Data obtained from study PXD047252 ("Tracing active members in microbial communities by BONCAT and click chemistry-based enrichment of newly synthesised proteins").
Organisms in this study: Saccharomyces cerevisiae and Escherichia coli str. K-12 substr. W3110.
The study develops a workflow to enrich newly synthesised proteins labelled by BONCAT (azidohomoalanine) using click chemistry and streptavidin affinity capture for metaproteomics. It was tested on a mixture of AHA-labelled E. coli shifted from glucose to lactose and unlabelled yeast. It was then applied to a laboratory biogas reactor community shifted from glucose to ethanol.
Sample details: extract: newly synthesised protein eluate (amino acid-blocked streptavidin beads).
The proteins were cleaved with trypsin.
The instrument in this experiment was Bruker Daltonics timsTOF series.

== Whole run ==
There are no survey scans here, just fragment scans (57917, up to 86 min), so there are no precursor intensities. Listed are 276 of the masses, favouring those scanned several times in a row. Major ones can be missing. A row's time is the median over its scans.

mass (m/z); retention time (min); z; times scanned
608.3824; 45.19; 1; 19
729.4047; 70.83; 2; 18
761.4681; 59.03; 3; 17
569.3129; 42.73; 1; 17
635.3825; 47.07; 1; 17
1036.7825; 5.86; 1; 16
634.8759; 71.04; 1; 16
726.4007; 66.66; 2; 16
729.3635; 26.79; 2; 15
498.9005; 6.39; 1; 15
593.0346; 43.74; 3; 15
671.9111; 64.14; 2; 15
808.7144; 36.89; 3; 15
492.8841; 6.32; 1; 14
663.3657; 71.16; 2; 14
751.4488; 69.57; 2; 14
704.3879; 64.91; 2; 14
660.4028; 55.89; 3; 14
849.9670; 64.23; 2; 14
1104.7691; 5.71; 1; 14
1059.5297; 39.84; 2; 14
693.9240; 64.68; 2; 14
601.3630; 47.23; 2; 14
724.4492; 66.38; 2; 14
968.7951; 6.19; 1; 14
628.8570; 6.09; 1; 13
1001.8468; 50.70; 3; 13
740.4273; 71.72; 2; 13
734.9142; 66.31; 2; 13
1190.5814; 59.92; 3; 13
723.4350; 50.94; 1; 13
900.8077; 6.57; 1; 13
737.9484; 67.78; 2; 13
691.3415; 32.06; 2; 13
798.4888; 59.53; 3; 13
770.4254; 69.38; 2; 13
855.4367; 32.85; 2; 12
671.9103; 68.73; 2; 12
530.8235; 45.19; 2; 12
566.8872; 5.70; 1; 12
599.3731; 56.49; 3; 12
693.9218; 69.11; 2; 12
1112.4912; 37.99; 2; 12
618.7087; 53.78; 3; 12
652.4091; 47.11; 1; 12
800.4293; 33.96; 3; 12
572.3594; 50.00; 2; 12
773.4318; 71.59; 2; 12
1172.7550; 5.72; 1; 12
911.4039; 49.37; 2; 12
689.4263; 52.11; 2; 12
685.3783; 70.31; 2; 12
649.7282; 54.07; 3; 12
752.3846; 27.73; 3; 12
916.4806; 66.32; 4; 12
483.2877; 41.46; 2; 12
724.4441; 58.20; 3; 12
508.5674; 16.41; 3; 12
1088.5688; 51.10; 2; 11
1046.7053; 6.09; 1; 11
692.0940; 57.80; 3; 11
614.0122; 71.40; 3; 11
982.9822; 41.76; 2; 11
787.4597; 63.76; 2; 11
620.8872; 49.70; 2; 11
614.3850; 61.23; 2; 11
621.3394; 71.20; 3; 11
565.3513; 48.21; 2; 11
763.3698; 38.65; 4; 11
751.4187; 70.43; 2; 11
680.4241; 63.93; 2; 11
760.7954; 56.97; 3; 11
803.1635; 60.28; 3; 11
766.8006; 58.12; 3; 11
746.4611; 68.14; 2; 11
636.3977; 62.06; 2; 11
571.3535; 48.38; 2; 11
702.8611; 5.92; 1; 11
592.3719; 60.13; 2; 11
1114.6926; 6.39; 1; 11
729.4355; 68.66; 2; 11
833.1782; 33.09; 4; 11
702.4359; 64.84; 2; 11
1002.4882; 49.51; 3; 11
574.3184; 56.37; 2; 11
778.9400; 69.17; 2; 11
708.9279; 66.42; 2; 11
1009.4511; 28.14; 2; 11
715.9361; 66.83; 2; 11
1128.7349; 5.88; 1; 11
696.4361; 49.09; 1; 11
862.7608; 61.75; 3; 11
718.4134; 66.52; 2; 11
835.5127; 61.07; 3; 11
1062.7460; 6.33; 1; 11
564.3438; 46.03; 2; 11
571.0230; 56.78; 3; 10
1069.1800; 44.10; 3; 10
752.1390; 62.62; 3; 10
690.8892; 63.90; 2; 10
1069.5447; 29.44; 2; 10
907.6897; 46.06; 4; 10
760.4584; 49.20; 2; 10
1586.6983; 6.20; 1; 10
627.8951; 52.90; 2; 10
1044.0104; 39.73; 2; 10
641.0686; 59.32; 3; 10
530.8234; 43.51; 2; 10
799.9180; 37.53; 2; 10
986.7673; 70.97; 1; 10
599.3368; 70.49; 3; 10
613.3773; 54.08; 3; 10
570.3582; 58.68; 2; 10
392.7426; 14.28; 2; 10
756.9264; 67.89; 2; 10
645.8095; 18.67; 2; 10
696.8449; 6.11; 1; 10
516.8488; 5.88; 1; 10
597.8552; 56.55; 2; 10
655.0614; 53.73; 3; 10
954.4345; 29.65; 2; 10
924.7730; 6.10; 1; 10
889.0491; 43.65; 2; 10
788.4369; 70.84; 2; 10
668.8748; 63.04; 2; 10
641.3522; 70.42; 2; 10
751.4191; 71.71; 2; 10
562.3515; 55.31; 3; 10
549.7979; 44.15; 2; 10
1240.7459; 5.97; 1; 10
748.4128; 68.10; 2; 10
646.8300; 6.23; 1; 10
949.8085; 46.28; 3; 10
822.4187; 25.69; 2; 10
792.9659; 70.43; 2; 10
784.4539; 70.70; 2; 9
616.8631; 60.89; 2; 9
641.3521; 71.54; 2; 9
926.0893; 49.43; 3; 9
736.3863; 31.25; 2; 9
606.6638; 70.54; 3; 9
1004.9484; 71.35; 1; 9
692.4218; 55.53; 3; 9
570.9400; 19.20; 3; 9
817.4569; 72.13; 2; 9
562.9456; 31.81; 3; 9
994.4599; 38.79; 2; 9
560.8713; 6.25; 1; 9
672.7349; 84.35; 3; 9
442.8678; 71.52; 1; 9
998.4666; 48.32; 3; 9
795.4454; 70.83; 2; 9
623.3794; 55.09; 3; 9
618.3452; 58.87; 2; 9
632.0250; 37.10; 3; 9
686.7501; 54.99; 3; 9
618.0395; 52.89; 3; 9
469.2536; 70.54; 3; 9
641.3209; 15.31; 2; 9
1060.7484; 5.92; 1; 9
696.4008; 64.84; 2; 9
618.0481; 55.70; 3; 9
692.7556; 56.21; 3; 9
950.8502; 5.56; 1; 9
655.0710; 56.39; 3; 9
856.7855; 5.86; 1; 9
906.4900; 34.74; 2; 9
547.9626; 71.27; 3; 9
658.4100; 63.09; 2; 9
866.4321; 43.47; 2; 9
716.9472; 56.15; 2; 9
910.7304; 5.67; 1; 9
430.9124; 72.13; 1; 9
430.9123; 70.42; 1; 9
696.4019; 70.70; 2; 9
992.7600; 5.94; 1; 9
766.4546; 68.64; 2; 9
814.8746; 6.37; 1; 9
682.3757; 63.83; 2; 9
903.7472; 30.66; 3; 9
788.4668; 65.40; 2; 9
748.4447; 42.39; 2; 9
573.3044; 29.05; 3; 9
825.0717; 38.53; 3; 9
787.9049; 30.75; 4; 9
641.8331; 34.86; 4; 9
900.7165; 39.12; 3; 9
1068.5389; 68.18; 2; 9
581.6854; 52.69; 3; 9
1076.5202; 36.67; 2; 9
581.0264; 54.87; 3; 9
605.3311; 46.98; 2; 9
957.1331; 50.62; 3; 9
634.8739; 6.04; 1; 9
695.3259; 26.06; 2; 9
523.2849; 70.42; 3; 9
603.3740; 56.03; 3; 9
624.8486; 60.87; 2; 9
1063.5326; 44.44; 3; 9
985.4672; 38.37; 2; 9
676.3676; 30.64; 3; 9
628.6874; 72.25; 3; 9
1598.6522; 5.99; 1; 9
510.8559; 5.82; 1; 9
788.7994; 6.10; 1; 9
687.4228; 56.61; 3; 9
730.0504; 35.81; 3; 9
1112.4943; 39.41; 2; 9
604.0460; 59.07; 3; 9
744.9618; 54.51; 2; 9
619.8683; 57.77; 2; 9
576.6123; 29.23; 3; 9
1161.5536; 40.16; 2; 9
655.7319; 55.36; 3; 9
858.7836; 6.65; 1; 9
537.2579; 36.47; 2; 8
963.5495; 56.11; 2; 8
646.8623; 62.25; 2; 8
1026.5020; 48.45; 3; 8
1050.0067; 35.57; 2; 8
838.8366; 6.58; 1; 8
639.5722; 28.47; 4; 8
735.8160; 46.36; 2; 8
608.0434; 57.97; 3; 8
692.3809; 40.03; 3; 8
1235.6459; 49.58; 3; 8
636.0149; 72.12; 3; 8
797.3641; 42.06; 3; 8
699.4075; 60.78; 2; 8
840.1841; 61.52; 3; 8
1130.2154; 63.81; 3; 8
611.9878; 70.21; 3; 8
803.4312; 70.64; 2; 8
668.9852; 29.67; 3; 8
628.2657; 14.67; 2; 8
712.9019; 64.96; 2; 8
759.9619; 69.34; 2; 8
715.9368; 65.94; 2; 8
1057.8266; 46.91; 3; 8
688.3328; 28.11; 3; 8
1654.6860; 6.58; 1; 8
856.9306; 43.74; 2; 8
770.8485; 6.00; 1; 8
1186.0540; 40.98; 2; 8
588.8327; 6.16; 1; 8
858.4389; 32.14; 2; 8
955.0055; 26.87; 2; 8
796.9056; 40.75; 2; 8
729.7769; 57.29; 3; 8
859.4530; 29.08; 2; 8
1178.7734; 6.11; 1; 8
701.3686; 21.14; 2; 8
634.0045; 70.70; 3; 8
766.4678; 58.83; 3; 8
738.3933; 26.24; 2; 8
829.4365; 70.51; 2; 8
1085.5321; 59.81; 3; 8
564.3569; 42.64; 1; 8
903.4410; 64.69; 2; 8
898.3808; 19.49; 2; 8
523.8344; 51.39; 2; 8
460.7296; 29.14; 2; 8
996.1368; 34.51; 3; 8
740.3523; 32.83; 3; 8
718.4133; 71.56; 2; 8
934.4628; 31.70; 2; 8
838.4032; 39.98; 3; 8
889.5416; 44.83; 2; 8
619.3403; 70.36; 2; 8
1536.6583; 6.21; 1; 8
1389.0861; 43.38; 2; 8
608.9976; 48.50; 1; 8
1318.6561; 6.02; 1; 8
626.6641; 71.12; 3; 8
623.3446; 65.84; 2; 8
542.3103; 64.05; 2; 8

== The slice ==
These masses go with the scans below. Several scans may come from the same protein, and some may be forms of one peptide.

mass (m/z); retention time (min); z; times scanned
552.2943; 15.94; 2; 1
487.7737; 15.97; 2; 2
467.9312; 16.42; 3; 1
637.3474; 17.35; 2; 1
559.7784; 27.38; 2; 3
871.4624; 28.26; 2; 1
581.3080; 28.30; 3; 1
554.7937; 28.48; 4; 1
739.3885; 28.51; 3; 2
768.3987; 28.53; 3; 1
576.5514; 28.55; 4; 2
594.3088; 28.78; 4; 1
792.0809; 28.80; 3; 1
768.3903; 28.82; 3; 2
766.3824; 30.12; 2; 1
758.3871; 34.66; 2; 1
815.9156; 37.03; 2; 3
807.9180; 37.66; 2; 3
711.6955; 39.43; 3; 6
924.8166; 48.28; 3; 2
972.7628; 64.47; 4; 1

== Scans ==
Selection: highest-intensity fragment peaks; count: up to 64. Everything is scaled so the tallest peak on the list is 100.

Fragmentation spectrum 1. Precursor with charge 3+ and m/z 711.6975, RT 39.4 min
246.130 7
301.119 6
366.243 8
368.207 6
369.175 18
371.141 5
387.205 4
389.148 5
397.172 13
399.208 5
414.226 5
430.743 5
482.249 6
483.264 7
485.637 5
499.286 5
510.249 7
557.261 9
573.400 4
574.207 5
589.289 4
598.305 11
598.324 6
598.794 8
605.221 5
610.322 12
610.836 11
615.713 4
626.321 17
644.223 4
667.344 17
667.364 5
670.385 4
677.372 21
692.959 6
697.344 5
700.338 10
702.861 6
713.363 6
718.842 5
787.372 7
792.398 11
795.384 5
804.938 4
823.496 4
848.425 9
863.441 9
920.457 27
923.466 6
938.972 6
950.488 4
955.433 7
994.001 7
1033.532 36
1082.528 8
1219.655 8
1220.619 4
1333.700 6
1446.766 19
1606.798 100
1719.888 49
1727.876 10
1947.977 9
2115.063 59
Potential peptides:
- QGDLIC[Carbamidomethyl]LDGKLGADGNALFR - 0.99
Assignments:
mz,ion
677.372,y6+
792.398,y7+ +D
863.441,y8+ +A
920.457,y9+ +G
1033.532,y10+ +L
1333.700,y13+ +DGK
667.344,y13++
1446.766,y14+ +L
1606.798,y15+ +C[Carbamidomethyl]
1719.888,y16+ +I
1947.977,y18+ +DL
301.119,b3+ +QGD
795.384,y15-NH3++
994.001,y19-H2O++
397.172,b4-NH3+
510.249,b5-NH3+
1082.528,b10-H2O+
598.305,b11-H2O++
598.794,b11-NH3++
387.205,LIC[Carbamidomethyl] internal
389.148,C[Carbamidomethyl]LD internal

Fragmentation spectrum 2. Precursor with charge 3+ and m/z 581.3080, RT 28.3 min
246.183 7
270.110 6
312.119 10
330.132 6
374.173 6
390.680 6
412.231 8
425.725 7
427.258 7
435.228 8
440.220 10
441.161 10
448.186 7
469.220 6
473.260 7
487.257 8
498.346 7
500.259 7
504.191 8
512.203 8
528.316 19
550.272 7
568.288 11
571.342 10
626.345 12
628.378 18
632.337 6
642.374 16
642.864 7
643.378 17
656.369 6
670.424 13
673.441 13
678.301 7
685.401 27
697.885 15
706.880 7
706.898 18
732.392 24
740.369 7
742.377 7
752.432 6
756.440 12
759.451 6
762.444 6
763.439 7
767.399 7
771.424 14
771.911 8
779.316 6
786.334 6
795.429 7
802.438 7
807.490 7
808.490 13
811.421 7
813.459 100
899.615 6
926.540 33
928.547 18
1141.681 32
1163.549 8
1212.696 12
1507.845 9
Potential peptides:
- EAEEAASKIGAGPWVVK - 0.99
Assignments:
mz,ion
246.183,y2+ +VK
628.378,y5+ +PWV
685.401,y6+ +G
756.440,y7+ +A
813.459,y8+ +G
926.540,y9+ +I
1141.681,y11+ +SK
571.342,y11++
1212.696,y12+ +A
642.374,y13++ +A
706.898,y14++ +E
771.424,y15++ +E
330.132,b3+ +EAE
697.885,y14-H2O++
312.119,b3-H2O+
441.161,b4-H2O+
512.203,b5-H2O+
740.369,b15-NH3++

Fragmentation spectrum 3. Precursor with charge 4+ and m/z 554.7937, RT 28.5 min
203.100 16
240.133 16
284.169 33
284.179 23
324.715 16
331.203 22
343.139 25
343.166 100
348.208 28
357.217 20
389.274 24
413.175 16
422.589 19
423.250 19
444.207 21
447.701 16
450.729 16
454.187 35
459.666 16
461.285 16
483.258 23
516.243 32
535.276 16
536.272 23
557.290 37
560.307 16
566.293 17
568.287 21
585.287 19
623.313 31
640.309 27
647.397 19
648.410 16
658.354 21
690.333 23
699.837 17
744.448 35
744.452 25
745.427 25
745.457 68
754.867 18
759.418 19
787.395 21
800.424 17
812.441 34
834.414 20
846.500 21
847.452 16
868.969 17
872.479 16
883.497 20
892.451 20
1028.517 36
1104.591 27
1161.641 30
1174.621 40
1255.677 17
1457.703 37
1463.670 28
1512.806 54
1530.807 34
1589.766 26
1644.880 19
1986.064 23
Potential peptides:
- TEGGVEIEKVAEETPHLIHK - 0.90
Assignments:
mz,ion
284.169,y2+ +HK
647.397,y5+ +HLI
744.452,y6+ +P
423.250,y7++ +T
1174.621,y10+ +AEE
1530.807,y13+ +EKV
1986.064,y18+
444.207,b5+
557.290,b11++
1255.677,y11-H2O+
1512.806,y13-H2O+
203.100,a2+
461.285,PHLI internal

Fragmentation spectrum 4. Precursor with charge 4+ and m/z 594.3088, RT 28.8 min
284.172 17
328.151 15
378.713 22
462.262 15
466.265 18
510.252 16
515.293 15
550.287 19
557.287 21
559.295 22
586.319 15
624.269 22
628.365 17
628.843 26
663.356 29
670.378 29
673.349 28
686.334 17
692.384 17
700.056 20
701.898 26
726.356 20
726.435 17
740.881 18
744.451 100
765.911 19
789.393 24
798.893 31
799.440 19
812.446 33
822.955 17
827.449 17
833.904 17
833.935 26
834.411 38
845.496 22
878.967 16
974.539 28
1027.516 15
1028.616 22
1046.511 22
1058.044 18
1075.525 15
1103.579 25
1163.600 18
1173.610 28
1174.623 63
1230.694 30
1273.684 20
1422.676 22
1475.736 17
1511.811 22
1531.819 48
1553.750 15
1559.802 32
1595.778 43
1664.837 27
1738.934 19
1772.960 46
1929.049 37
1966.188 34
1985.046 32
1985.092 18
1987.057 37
Compared with scan 3, this peptide measures about 158.06 Da heavier. Shared peaks include scan 3's y2+, y6+ and y10+.
Potential peptides:
- ASTEGGVEIEKVAEETPHLIHK - 0.99
Assignments:
mz,ion
284.172,y2+ +HK
744.451,y6+
845.496,y7+ +T
974.539,y8+ +E
1103.579,y9+ +E
1174.623,y10+ +A
1273.684,y11+ +V
765.911,y13++ +EK
1772.960,y15+ +EI
1929.049,y17+ +GV
1058.044,y19++ +EG
628.843,y11-NH3++
692.384,y12-H2O++
328.151,ETP internal

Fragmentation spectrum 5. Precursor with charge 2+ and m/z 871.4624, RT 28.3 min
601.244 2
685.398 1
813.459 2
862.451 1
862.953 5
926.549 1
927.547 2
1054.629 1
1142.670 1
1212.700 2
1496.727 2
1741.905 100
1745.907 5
Same neutral mass as scan 2, in a different charge state and at about the same time. Recurring here: scan 2's y6+, y8+, y9+ and y12+.
Potential peptides:
- EAEEAASKIGAGPWVVK - 0.90
Assignments:
mz,ion
685.398,y6+
813.459,y8+ +GA
926.549,y9+ +I
1054.629,y10+ +K
1212.700,y12+ +AS
601.244,b6+
1496.727,b15+
862.451,prec-H2O++
862.953,prec-NH3++
1741.905,prec+

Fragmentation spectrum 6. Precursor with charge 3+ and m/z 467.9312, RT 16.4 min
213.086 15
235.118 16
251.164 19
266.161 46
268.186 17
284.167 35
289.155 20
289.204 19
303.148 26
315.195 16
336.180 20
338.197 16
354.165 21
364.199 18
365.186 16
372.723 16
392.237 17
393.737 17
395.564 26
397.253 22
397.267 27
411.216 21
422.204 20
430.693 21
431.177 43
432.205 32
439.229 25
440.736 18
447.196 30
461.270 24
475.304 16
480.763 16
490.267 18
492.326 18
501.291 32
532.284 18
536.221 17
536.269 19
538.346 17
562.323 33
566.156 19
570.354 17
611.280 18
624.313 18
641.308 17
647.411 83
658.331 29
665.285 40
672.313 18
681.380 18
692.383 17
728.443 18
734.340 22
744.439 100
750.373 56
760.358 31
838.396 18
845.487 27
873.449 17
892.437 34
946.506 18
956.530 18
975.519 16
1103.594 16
Against scan 4, the neutral mass is about 972.43 Da lighter. Shared peaks include that scan's y2+, y6+ and y7+.
Potential peptides:
- KVAEETPHLIHK - 0.99
Assignments:
mz,ion
284.167,y2+ +HK
397.253,y3+ +I
744.439,y6+ +PHL
372.723,y6++
845.487,y7+ +T
658.331,b6+
892.437,b8+ +PH
492.326,y4-H2O+
956.530,y8-H2O+
411.216,b4-NH3+
641.308,b6-NH3+

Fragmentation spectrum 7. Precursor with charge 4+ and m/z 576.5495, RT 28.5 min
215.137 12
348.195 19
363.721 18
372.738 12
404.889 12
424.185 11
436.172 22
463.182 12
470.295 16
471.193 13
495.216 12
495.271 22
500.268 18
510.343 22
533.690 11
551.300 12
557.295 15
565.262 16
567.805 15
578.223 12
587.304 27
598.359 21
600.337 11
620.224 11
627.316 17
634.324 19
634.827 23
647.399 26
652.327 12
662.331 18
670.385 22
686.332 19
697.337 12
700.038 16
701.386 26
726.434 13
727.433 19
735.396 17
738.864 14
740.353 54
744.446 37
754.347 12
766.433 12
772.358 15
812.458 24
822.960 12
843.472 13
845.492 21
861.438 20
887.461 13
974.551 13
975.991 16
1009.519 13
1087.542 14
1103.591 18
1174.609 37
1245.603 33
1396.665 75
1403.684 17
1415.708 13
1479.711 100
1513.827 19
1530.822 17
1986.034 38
Against scan 4, this peptide measures about 71.04 Da lighter. The peaks in common include that scan's y6+, y7+, y8+, y9+ and y10+.
Potential peptides:
- STEGGVEIEKVAEETPHLIHK - 0.99
Assignments:
mz,ion
510.343,y4+
647.399,y5+ +H
744.446,y6+ +P
845.492,y7+ +T
974.551,y8+ +E
1103.591,y9+ +E
1174.609,y10+ +A
701.386,y12++ +KV
1530.822,y13+ +E
1986.034,y18+
727.433,y6-NH3+
1513.827,y13-NH3+
470.295,IEKV internal
500.268,EIEK internal

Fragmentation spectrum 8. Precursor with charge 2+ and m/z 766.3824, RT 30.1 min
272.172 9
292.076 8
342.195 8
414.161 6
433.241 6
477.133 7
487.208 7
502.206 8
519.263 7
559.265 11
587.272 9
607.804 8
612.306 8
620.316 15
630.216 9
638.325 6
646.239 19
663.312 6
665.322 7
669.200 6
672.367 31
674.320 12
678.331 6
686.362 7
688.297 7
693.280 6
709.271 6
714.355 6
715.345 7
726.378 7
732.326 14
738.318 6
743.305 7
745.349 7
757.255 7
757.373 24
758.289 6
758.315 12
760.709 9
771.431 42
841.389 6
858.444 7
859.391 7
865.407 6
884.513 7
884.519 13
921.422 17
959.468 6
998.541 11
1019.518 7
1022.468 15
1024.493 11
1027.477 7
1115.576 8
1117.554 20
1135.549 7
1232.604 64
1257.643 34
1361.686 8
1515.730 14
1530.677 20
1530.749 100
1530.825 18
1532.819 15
Potential peptides:
- ALDPLTGPM[Oxidation]PYQGR - 0.90
Assignments:
mz,ion
620.316,y5+
921.422,y8+ +GPM[Oxidation]
1022.468,y9+ +T
1135.549,y10+ +L
1232.604,y11+ +P
674.320,y12++ +D
607.804,y11-H2O++
757.373,prec-H2O++

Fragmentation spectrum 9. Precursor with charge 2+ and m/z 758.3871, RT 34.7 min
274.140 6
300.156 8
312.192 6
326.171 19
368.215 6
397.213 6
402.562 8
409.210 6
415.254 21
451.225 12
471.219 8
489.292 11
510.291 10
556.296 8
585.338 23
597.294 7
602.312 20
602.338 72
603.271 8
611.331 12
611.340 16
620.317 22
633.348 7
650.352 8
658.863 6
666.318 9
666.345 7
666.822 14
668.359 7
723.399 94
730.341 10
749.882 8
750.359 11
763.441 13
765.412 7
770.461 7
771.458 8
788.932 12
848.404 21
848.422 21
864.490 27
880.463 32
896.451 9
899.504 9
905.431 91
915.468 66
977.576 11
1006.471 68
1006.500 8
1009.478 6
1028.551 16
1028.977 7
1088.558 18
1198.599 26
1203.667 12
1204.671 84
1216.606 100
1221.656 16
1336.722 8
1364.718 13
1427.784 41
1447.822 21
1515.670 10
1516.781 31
Compared with scan 8, the neutral mass is about 15.99 Da lighter. Recurring here: scan 8's y5+. Shifted by that mass, divided by the ion's charge: scan 8's y8+ to 905.431, y9+ to 1006.471, y11+ to 1216.606, y12++ to 666.318.
Potential peptides:
- ALDPLTGPMPYQGR - 0.99
Assignments:
mz,ion
620.317,y5+
848.404,y7+ +PM
905.431,y8+ +G
1006.471,y9+ +T
1216.606,y11+ +PL
666.318,y12++ +D
300.156,b3+ +ALD
397.213,b4+ +P
510.291,b5+ +L
611.340,b6+ +T
668.359,b7+ +G
765.412,b8+ +P
896.451,b9+ +M
1198.599,y11-H2O+
650.352,b7-H2O+
749.882,prec-NH3++
312.192,PLT internal
326.171,LDP internal
666.822,y12++ isotope

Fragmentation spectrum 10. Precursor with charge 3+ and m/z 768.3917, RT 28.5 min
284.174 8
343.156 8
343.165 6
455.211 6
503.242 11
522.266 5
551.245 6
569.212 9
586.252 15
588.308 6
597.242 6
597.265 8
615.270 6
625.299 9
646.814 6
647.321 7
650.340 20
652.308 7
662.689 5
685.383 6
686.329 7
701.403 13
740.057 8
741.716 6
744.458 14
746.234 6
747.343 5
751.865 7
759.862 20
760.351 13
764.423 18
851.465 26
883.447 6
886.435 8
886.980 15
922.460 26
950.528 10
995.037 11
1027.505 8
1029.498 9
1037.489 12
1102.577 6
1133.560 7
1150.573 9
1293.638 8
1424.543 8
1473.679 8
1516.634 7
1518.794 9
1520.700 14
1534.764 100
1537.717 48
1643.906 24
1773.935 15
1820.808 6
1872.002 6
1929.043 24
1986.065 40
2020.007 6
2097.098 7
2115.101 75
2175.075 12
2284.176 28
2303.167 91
Potential peptides:
- STEGGVEIEKVAEETPHLIHK - 0.50
Assignments:
mz,ion
284.174,y2+ +HK
744.458,y6+
701.403,y12++
1643.906,y14+ +IE
886.980,y15++ +E
1872.002,y16+ +V
1929.043,y17+ +G
1986.065,y18+ +G
662.689,y18+++
2115.101,y19+ +E
2020.007,b19+
2097.098,y19-H2O+

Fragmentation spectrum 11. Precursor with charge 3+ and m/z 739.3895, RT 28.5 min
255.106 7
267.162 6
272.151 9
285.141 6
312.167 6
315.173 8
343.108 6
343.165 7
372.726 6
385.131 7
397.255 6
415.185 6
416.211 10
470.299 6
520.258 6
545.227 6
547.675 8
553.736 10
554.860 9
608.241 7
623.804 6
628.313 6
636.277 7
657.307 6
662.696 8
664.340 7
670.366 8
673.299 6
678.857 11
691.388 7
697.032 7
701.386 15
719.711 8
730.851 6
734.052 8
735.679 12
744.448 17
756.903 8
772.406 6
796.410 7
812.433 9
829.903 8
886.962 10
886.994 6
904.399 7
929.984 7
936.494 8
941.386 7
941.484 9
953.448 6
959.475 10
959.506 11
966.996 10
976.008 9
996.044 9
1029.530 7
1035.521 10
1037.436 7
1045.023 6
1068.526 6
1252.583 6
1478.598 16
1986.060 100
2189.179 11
Relative to scan 7, this peptide measures about 87.02 Da lighter. The peaks in common include that scan's y6+, y12++ and y18+.
Potential peptides:
- TEGGVEIEKVAEETPHLIHK - 0.70
Assignments:
mz,ion
397.255,y3+ +IHK
744.448,y6+ +PHL
372.726,y6++
701.386,y12++
1986.060,y18+
966.996,b18++
1035.521,b19++ +H
756.903,y13-H2O++
470.299,IEKV internal

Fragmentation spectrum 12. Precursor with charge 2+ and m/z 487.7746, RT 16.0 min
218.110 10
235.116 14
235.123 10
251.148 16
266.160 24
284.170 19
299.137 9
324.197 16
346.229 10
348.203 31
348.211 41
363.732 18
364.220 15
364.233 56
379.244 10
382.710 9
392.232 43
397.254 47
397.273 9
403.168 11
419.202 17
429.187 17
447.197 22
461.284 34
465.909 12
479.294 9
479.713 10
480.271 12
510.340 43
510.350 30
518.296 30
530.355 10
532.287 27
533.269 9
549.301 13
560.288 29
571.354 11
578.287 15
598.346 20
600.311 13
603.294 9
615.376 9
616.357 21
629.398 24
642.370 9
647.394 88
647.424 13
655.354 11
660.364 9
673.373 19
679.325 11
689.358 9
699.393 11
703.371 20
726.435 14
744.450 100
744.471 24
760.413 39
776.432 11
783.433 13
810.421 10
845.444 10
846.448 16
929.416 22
Compared with scan 6, this peptide measures about 427.24 Da lighter. The peaks in common include scan 6's y2+, y3+ and y6+.
Potential peptides:
- ETPHLIHK - 0.99
Assignments:
mz,ion
284.170,y2+ +HK
397.254,y3+ +I
510.340,y4+ +L
647.394,y5+ +H
324.197,y5++
744.450,y6+ +P
578.287,b5+
266.160,y2-H2O+
379.244,y3-H2O+
364.220,y6-NH3++
447.197,b4-H2O+
560.288,b5-H2O+
673.373,b6-H2O+
810.421,b7-H2O+
348.203,PHL internal
364.233,HLI internal
461.284,PHLI internal
598.346,PHLIH internal

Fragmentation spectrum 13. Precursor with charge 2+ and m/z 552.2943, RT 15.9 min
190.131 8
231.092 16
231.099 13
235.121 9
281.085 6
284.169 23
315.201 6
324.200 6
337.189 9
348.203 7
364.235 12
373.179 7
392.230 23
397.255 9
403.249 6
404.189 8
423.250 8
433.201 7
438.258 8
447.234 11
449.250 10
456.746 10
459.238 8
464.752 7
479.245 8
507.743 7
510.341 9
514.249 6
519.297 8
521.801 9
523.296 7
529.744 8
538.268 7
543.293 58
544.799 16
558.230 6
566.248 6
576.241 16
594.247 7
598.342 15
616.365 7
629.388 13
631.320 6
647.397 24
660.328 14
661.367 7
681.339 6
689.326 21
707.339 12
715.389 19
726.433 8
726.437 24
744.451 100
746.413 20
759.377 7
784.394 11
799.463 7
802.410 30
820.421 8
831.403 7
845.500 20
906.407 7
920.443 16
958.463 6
Against scan 12, this peptide measures about 129.04 Da heavier. Recurring here: that scan's y2+, y3+, y4+, y5+, y5++ and y6+. Moved by the same mass: scan 12's b5+ to 707.339 (b6+ here).
Potential peptides:
- EETPHLIHK - 0.99
Assignments:
mz,ion
284.169,y2+ +HK
397.255,y3+ +I
510.341,y4+ +L
647.397,y5+ +H
324.200,y5++
744.451,y6+ +P
845.500,y7+ +T
423.250,y7++
594.247,b5+
707.339,b6+ +L
820.421,b7+ +I
479.245,b8++ +H
576.241,b5-H2O+
689.326,b6-H2O+
802.410,b7-H2O+
231.099,a2+
543.293,prec-H2O++
235.121,PH internal
348.203,PHL internal
364.235,HLI internal
449.250,TPHL internal
598.342,PHLIH internal

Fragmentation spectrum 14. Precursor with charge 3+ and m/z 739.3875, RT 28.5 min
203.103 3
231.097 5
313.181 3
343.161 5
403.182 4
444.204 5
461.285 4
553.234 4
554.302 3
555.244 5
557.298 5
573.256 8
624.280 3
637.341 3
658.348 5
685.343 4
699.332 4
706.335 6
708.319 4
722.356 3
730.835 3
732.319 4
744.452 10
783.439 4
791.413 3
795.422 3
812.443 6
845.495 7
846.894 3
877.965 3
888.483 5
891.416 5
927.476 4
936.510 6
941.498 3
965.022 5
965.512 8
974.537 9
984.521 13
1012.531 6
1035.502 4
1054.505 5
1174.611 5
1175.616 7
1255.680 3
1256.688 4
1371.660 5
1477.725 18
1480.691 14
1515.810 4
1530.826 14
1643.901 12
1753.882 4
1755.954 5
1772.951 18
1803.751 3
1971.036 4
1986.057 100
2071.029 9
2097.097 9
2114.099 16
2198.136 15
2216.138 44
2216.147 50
The same neutral mass as scan 3, in a different charge state and at about the same time. The peaks in common include scan 3's b5+, b11++, y6+, y10+, y13+ and y18+.
Potential peptides:
- TEGGVEIEKVAEETPHLIHK - 0.99
Assignments:
mz,ion
744.452,y6+
845.495,y7+ +T
974.537,y8+ +E
1174.611,y10+ +AE
637.341,y11++ +V
1530.826,y13+ +EK
1643.901,y14+ +I
1772.951,y15+ +E
936.510,y16++ +V
965.022,y17++ +G
1986.057,y18+ +G
231.097,b2+ +TE
444.204,b5+ +GGV
573.256,b6+ +E
557.298,b11++
1371.660,b13+ +EE
1255.680,y11-H2O+
877.965,y15-H2O++
984.521,y18-H2O++
2097.097,y19-H2O+
555.244,b6-H2O+
203.103,a2+
2216.147,prec+
343.161,EGGV internal
461.285,PHLI internal
1256.688,y11-H2O+ isotope

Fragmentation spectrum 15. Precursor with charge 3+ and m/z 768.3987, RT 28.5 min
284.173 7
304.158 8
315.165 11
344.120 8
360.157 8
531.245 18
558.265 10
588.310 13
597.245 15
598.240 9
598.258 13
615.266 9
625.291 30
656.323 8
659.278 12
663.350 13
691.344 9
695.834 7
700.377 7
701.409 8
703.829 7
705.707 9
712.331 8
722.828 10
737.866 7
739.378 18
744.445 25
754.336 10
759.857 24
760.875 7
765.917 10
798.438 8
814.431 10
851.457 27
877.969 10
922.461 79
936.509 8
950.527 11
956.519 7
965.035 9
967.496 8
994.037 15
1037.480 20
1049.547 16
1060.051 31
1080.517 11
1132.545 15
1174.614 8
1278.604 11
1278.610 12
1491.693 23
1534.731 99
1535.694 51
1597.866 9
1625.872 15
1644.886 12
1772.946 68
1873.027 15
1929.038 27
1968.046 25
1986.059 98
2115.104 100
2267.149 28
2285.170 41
Same neutral mass as scan 7, at another charge and at about the same time. The peaks in common include that scan's y6+, y10+ and y18+.
Potential peptides:
- STEGGVEIEKVAEETPHLIHK - 0.99
Assignments:
mz,ion
284.173,y2+ +HK
744.445,y6+
1174.614,y10+
701.409,y12++ +KV
765.917,y13++ +E
1772.946,y15+ +EI
936.509,y16++ +V
1929.038,y17+ +G
965.035,y17++
1986.059,y18+ +G
2115.104,y19+ +E
705.707,y19+++
531.245,b6+
956.519,y8-H2O+
1625.872,y14-H2O+
877.969,y15-H2O++
1968.046,y18-H2O+
1049.547,y19-NH3++
656.323,b13-H2O++

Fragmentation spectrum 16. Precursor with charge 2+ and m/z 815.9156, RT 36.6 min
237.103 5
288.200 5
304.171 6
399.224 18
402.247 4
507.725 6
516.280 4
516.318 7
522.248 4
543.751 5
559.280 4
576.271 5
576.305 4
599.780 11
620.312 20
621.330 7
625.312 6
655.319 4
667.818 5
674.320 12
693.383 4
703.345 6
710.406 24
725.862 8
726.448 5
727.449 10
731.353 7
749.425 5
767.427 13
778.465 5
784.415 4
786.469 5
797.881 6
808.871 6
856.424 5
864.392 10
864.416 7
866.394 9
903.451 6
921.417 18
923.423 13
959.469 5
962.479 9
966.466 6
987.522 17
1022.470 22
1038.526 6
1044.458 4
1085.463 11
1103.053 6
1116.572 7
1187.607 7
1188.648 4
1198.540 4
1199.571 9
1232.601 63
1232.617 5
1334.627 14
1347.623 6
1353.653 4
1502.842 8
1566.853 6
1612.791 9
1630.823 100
Relative to scan 8, this peptide measures about 99.07 Da heavier. Recurring here: scan 8's y5+, y8+, y9+, y11+ and y12++.
Potential peptides:
- VALDPLTGPM[Oxidation]PYQGR - 0.90
Assignments:
mz,ion
620.312,y5+
864.392,y7+ +PM[Oxidation]
921.417,y8+ +G
1022.470,y9+ +T
1232.617,y11+ +PL
1347.623,y12+ +D
674.320,y12++
399.224,b4+
710.406,b7+ +PLT
767.427,b8+ +G
703.345,y6-CH4SO+
559.280,y10-H2O++
749.425,b8-H2O+
1630.823,prec+

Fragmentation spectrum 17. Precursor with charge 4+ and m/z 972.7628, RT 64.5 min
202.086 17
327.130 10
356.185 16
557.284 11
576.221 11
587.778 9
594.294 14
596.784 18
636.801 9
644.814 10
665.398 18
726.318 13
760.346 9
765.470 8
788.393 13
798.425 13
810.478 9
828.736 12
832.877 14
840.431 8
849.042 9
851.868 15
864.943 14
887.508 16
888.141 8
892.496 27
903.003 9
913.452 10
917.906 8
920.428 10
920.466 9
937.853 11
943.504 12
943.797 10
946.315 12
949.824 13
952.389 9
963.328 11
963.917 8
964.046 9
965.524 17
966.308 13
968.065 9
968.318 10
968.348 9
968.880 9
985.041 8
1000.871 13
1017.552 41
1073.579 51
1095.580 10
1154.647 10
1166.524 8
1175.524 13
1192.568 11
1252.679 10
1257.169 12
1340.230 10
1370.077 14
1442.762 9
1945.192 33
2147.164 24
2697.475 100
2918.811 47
Potential peptides: not identified

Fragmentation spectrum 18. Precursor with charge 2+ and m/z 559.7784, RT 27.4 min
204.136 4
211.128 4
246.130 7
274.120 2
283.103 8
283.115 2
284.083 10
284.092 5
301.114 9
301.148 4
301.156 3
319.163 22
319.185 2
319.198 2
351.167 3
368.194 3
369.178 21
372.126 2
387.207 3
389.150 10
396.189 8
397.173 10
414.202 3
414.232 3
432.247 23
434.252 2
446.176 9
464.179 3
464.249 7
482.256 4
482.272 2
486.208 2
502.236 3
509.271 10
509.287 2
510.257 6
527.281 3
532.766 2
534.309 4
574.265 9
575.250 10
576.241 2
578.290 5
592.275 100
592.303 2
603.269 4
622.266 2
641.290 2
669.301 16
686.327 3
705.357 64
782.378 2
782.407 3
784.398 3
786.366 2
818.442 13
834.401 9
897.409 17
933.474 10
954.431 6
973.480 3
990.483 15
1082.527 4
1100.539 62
Compared with scan 1, the neutral mass is about 1014.53 Da lighter. Shared peaks include that scan's b3+. Shifted by that mass: that scan's y13+ to 319.163 (y3+ here), y14+ to 432.247 (y4+ here), y15+ to 592.275 (y5+ here), y16+ to 705.357 (y6+ here).
Potential peptides:
- QGDLIC[Carbamidomethyl]LDGK - 0.99
Assignments:
mz,ion
204.136,y2+ +GK
319.163,y3+ +D
432.247,y4+ +L
592.275,y5+ +C[Carbamidomethyl]
705.357,y6+ +I
818.442,y7+ +L
933.474,y8+ +D
990.483,y9+ +G
301.114,b3+ +QGD
414.202,b4+ +L
527.281,b5+ +I
301.148,y3-H2O+
414.232,y4-H2O+
574.265,y5-H2O+
575.250,y5-NH3+
973.480,y9-NH3+
283.103,b3-H2O+
284.083,b3-NH3+
396.189,b4-H2O+
397.173,b4-NH3+
509.271,b5-H2O+
510.257,b5-NH3+
669.301,b6-H2O+
782.378,b7-H2O+
897.409,b8-H2O+
954.431,b9-H2O+
274.120,IC[Carbamidomethyl] internal
387.207,LIC[Carbamidomethyl] internal
389.150,C[Carbamidomethyl]LD internal
502.236,DLIC[Carbamidomethyl] internal

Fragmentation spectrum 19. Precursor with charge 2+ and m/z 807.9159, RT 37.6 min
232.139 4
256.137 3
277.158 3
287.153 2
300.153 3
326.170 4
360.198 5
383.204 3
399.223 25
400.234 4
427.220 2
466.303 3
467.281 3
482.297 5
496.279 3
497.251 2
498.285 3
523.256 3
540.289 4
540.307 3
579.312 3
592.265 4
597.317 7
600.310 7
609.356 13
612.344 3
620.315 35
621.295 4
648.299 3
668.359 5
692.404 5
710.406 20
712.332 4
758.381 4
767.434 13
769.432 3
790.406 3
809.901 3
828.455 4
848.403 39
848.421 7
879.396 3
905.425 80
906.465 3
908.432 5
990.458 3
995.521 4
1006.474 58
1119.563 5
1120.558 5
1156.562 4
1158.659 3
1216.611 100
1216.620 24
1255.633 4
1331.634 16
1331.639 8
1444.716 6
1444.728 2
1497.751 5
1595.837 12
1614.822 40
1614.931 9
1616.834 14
Compared with scan 16, this peptide measures about 16.00 Da lighter. Shared peaks include scan 16's b4+, b7+, b8+ and y5+. Moved by the same mass: that scan's y7+ to 848.403, y8+ to 905.425, y9+ to 1006.474, y11+ to 1216.611, y12+ to 1331.639.
Potential peptides:
- VALDPLTGPMPYQGR - 0.99
Assignments:
mz,ion
232.139,y2+ +GR
360.198,y3+ +Q
523.256,y4+ +Y
620.315,y5+ +P
848.403,y7+ +PM
905.425,y8+ +G
1006.474,y9+ +T
1119.563,y10+ +L
1216.611,y11+ +P
1331.639,y12+ +D
1444.728,y13+ +L
758.381,y14++ +A
399.223,b4+
496.279,b5+ +P
609.356,b6+ +L
710.406,b7+ +T
767.434,b8+ +G
995.521,b10+ +PM
1255.633,b12+ +PY
1497.751,y14-H2O+
692.404,b7-H2O+
1614.822,prec+
300.153,ALD internal
326.170,LDP internal
427.220,DPLT internal
1120.558,y10+ isotope

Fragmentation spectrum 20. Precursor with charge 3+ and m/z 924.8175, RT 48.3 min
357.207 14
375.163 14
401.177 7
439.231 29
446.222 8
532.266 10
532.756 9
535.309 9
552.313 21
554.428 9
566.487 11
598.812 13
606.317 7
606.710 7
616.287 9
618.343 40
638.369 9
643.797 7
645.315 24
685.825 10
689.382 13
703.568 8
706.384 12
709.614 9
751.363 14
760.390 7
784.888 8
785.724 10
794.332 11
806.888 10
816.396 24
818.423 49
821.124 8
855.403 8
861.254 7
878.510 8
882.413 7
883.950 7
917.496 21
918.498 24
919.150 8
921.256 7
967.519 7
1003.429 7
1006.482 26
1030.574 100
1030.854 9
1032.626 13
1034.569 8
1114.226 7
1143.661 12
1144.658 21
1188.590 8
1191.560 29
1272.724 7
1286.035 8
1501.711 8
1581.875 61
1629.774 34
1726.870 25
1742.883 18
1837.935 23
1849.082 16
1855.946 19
Potential peptides:
- LVTYQTDANGQPVNQILVEAATDIAK - 0.90
Assignments:
mz,ion
618.343,y6+
689.382,y7+ +A
818.423,y8+ +E
917.496,y9+ +V
1030.574,y10+ +L
1143.661,y11+ +I
1581.875,y15+
706.384,b6+
1006.482,b9+ +DAN
1191.560,b11+ +GQ
1501.711,b14+ +PVN
1629.774,b15+ +Q
1742.883,b16+ +I
1855.946,b17+ +L
967.519,y19-H2O++
1837.935,b17-H2O+
919.150,prec-NH3+++
439.231,QPVN internal
552.313,PVNQI internal
918.498,y9+ isotope

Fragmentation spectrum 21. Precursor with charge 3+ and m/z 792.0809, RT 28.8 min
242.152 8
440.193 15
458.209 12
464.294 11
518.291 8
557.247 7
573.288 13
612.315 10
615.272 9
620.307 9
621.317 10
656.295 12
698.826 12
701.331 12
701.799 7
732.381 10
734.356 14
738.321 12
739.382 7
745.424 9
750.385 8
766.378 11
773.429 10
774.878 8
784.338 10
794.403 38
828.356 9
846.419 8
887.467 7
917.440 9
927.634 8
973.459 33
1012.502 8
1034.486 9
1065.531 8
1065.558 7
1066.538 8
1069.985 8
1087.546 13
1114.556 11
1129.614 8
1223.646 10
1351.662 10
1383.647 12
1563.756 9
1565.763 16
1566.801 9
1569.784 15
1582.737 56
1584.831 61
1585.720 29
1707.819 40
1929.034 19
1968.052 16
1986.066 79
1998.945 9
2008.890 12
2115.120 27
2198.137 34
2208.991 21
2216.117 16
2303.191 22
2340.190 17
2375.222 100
Potential peptides:
- ASTEGGVEIEKVAEETPHLIHK - 0.30
Assignments:
mz,ion
1929.034,y17+
1986.066,y18+ +G
2115.120,y19+ +E
2216.117,y20+ +T
2303.191,y21+ +S
973.459,b10+
1114.556,b21++
1968.052,y18-H2O+
2198.137,y20-H2O+
1383.647,b14-NH3+

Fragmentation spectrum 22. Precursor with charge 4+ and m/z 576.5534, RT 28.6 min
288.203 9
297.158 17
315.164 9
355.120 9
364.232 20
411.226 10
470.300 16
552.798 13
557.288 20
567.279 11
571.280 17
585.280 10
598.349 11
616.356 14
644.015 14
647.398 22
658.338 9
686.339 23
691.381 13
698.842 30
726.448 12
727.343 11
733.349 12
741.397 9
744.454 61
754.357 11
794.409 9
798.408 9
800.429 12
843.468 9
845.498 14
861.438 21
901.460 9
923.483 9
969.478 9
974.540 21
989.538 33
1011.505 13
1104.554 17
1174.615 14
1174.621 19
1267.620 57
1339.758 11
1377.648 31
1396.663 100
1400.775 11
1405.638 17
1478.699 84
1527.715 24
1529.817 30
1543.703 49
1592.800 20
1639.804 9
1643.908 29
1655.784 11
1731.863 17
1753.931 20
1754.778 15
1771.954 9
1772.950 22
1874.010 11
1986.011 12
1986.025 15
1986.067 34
Same neutral mass as scan 15, in a different charge state and at about the same time. The peaks in common include scan 15's y6+, y10+, y15+ and y18+.
Potential peptides:
- STEGGVEIEKVAEETPHLIHK - 0.90
Assignments:
mz,ion
647.398,y5+
744.454,y6+ +P
845.498,y7+ +T
974.540,y8+ +E
1174.621,y10+ +AE
1643.908,y14+
1772.950,y15+ +E
1986.067,y18+ +GGV

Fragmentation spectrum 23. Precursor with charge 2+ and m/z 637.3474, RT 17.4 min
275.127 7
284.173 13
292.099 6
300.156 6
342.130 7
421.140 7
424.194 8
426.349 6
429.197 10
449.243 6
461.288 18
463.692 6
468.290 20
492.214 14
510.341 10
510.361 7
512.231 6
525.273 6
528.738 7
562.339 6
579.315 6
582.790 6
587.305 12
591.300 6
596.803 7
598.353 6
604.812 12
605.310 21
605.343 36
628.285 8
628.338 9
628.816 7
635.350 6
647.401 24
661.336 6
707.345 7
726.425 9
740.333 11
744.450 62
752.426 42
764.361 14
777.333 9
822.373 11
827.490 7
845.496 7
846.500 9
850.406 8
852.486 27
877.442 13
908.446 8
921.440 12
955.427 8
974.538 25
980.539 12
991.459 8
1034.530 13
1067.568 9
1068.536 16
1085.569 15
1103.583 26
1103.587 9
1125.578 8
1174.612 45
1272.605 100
Compared with scan 6, this peptide measures about 128.09 Da lighter. Recurring here: scan 6's y2+, y6+ and y7+. Moved by the same mass: that scan's b8+ to 764.361 (b7+ here).
Potential peptides:
- VAEETPHLIHK - 0.99
Assignments:
mz,ion
284.173,y2+ +HK
510.341,y4+ +LI
647.401,y5+ +H
744.450,y6+ +P
845.496,y7+ +T
974.538,y8+ +E
1103.583,y9+ +E
1174.612,y10+ +A
300.156,b3+ +VAE
429.197,b4+ +E
764.361,b7+ +TPH
877.442,b8+ +L
827.490,y7-H2O+
1085.569,y9-H2O+
512.231,b5-H2O+
628.338,prec-H2O++
461.288,PHLI internal

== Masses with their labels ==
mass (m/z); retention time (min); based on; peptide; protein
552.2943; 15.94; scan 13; EETPHLIHK; sucC
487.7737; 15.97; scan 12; ETPHLIHK; sucC
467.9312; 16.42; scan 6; KVAEETPHLIHK; sucC
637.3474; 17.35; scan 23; VAEETPHLIHK; sucC
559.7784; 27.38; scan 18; QGDLIC[Carbamidomethyl]LDGK; sucC
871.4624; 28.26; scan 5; EAEEAASKIGAGPWVVK; sucC
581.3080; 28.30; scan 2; EAEEAASKIGAGPWVVK; sucC
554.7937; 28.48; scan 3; TEGGVEIEKVAEETPHLIHK; sucC
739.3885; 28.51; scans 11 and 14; TEGGVEIEKVAEETPHLIHK; sucC
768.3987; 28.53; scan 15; STEGGVEIEKVAEETPHLIHK; sucC
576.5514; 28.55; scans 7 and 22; STEGGVEIEKVAEETPHLIHK; sucC
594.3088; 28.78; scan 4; ASTEGGVEIEKVAEETPHLIHK; sucC
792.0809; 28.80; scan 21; ASTEGGVEIEKVAEETPHLIHK (only a guess); sucC, if the peptide is right
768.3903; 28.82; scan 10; STEGGVEIEKVAEETPHLIHK (only a guess); sucC, if the peptide is right
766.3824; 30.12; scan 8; ALDPLTGPM[Oxidation]PYQGR; sucC
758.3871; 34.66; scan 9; ALDPLTGPMPYQGR; sucC
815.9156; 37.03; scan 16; VALDPLTGPM[Oxidation]PYQGR; sucC
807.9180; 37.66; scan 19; VALDPLTGPMPYQGR; sucC
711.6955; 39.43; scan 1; QGDLIC[Carbamidomethyl]LDGKLGADGNALFR; sucC
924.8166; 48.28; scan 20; LVTYQTDANGQPVNQILVEAATDIAK; sucC
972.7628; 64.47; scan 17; unassigned; -

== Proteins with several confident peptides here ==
- Scans 1, 2, 3, 4, 5, 6, 7, 8, 9, 12, 13, 14, 15, 16, 18, 19, 20, 22 and 23: 13 peptides of Succinate--CoA ligase [ADP-forming] subunit beta (sucC, P0A838). These scans cover residues 30-46, 81-106, 125-161 and 206-225 of its 388 residues. Scans 10, 11 and 21 may belong here too.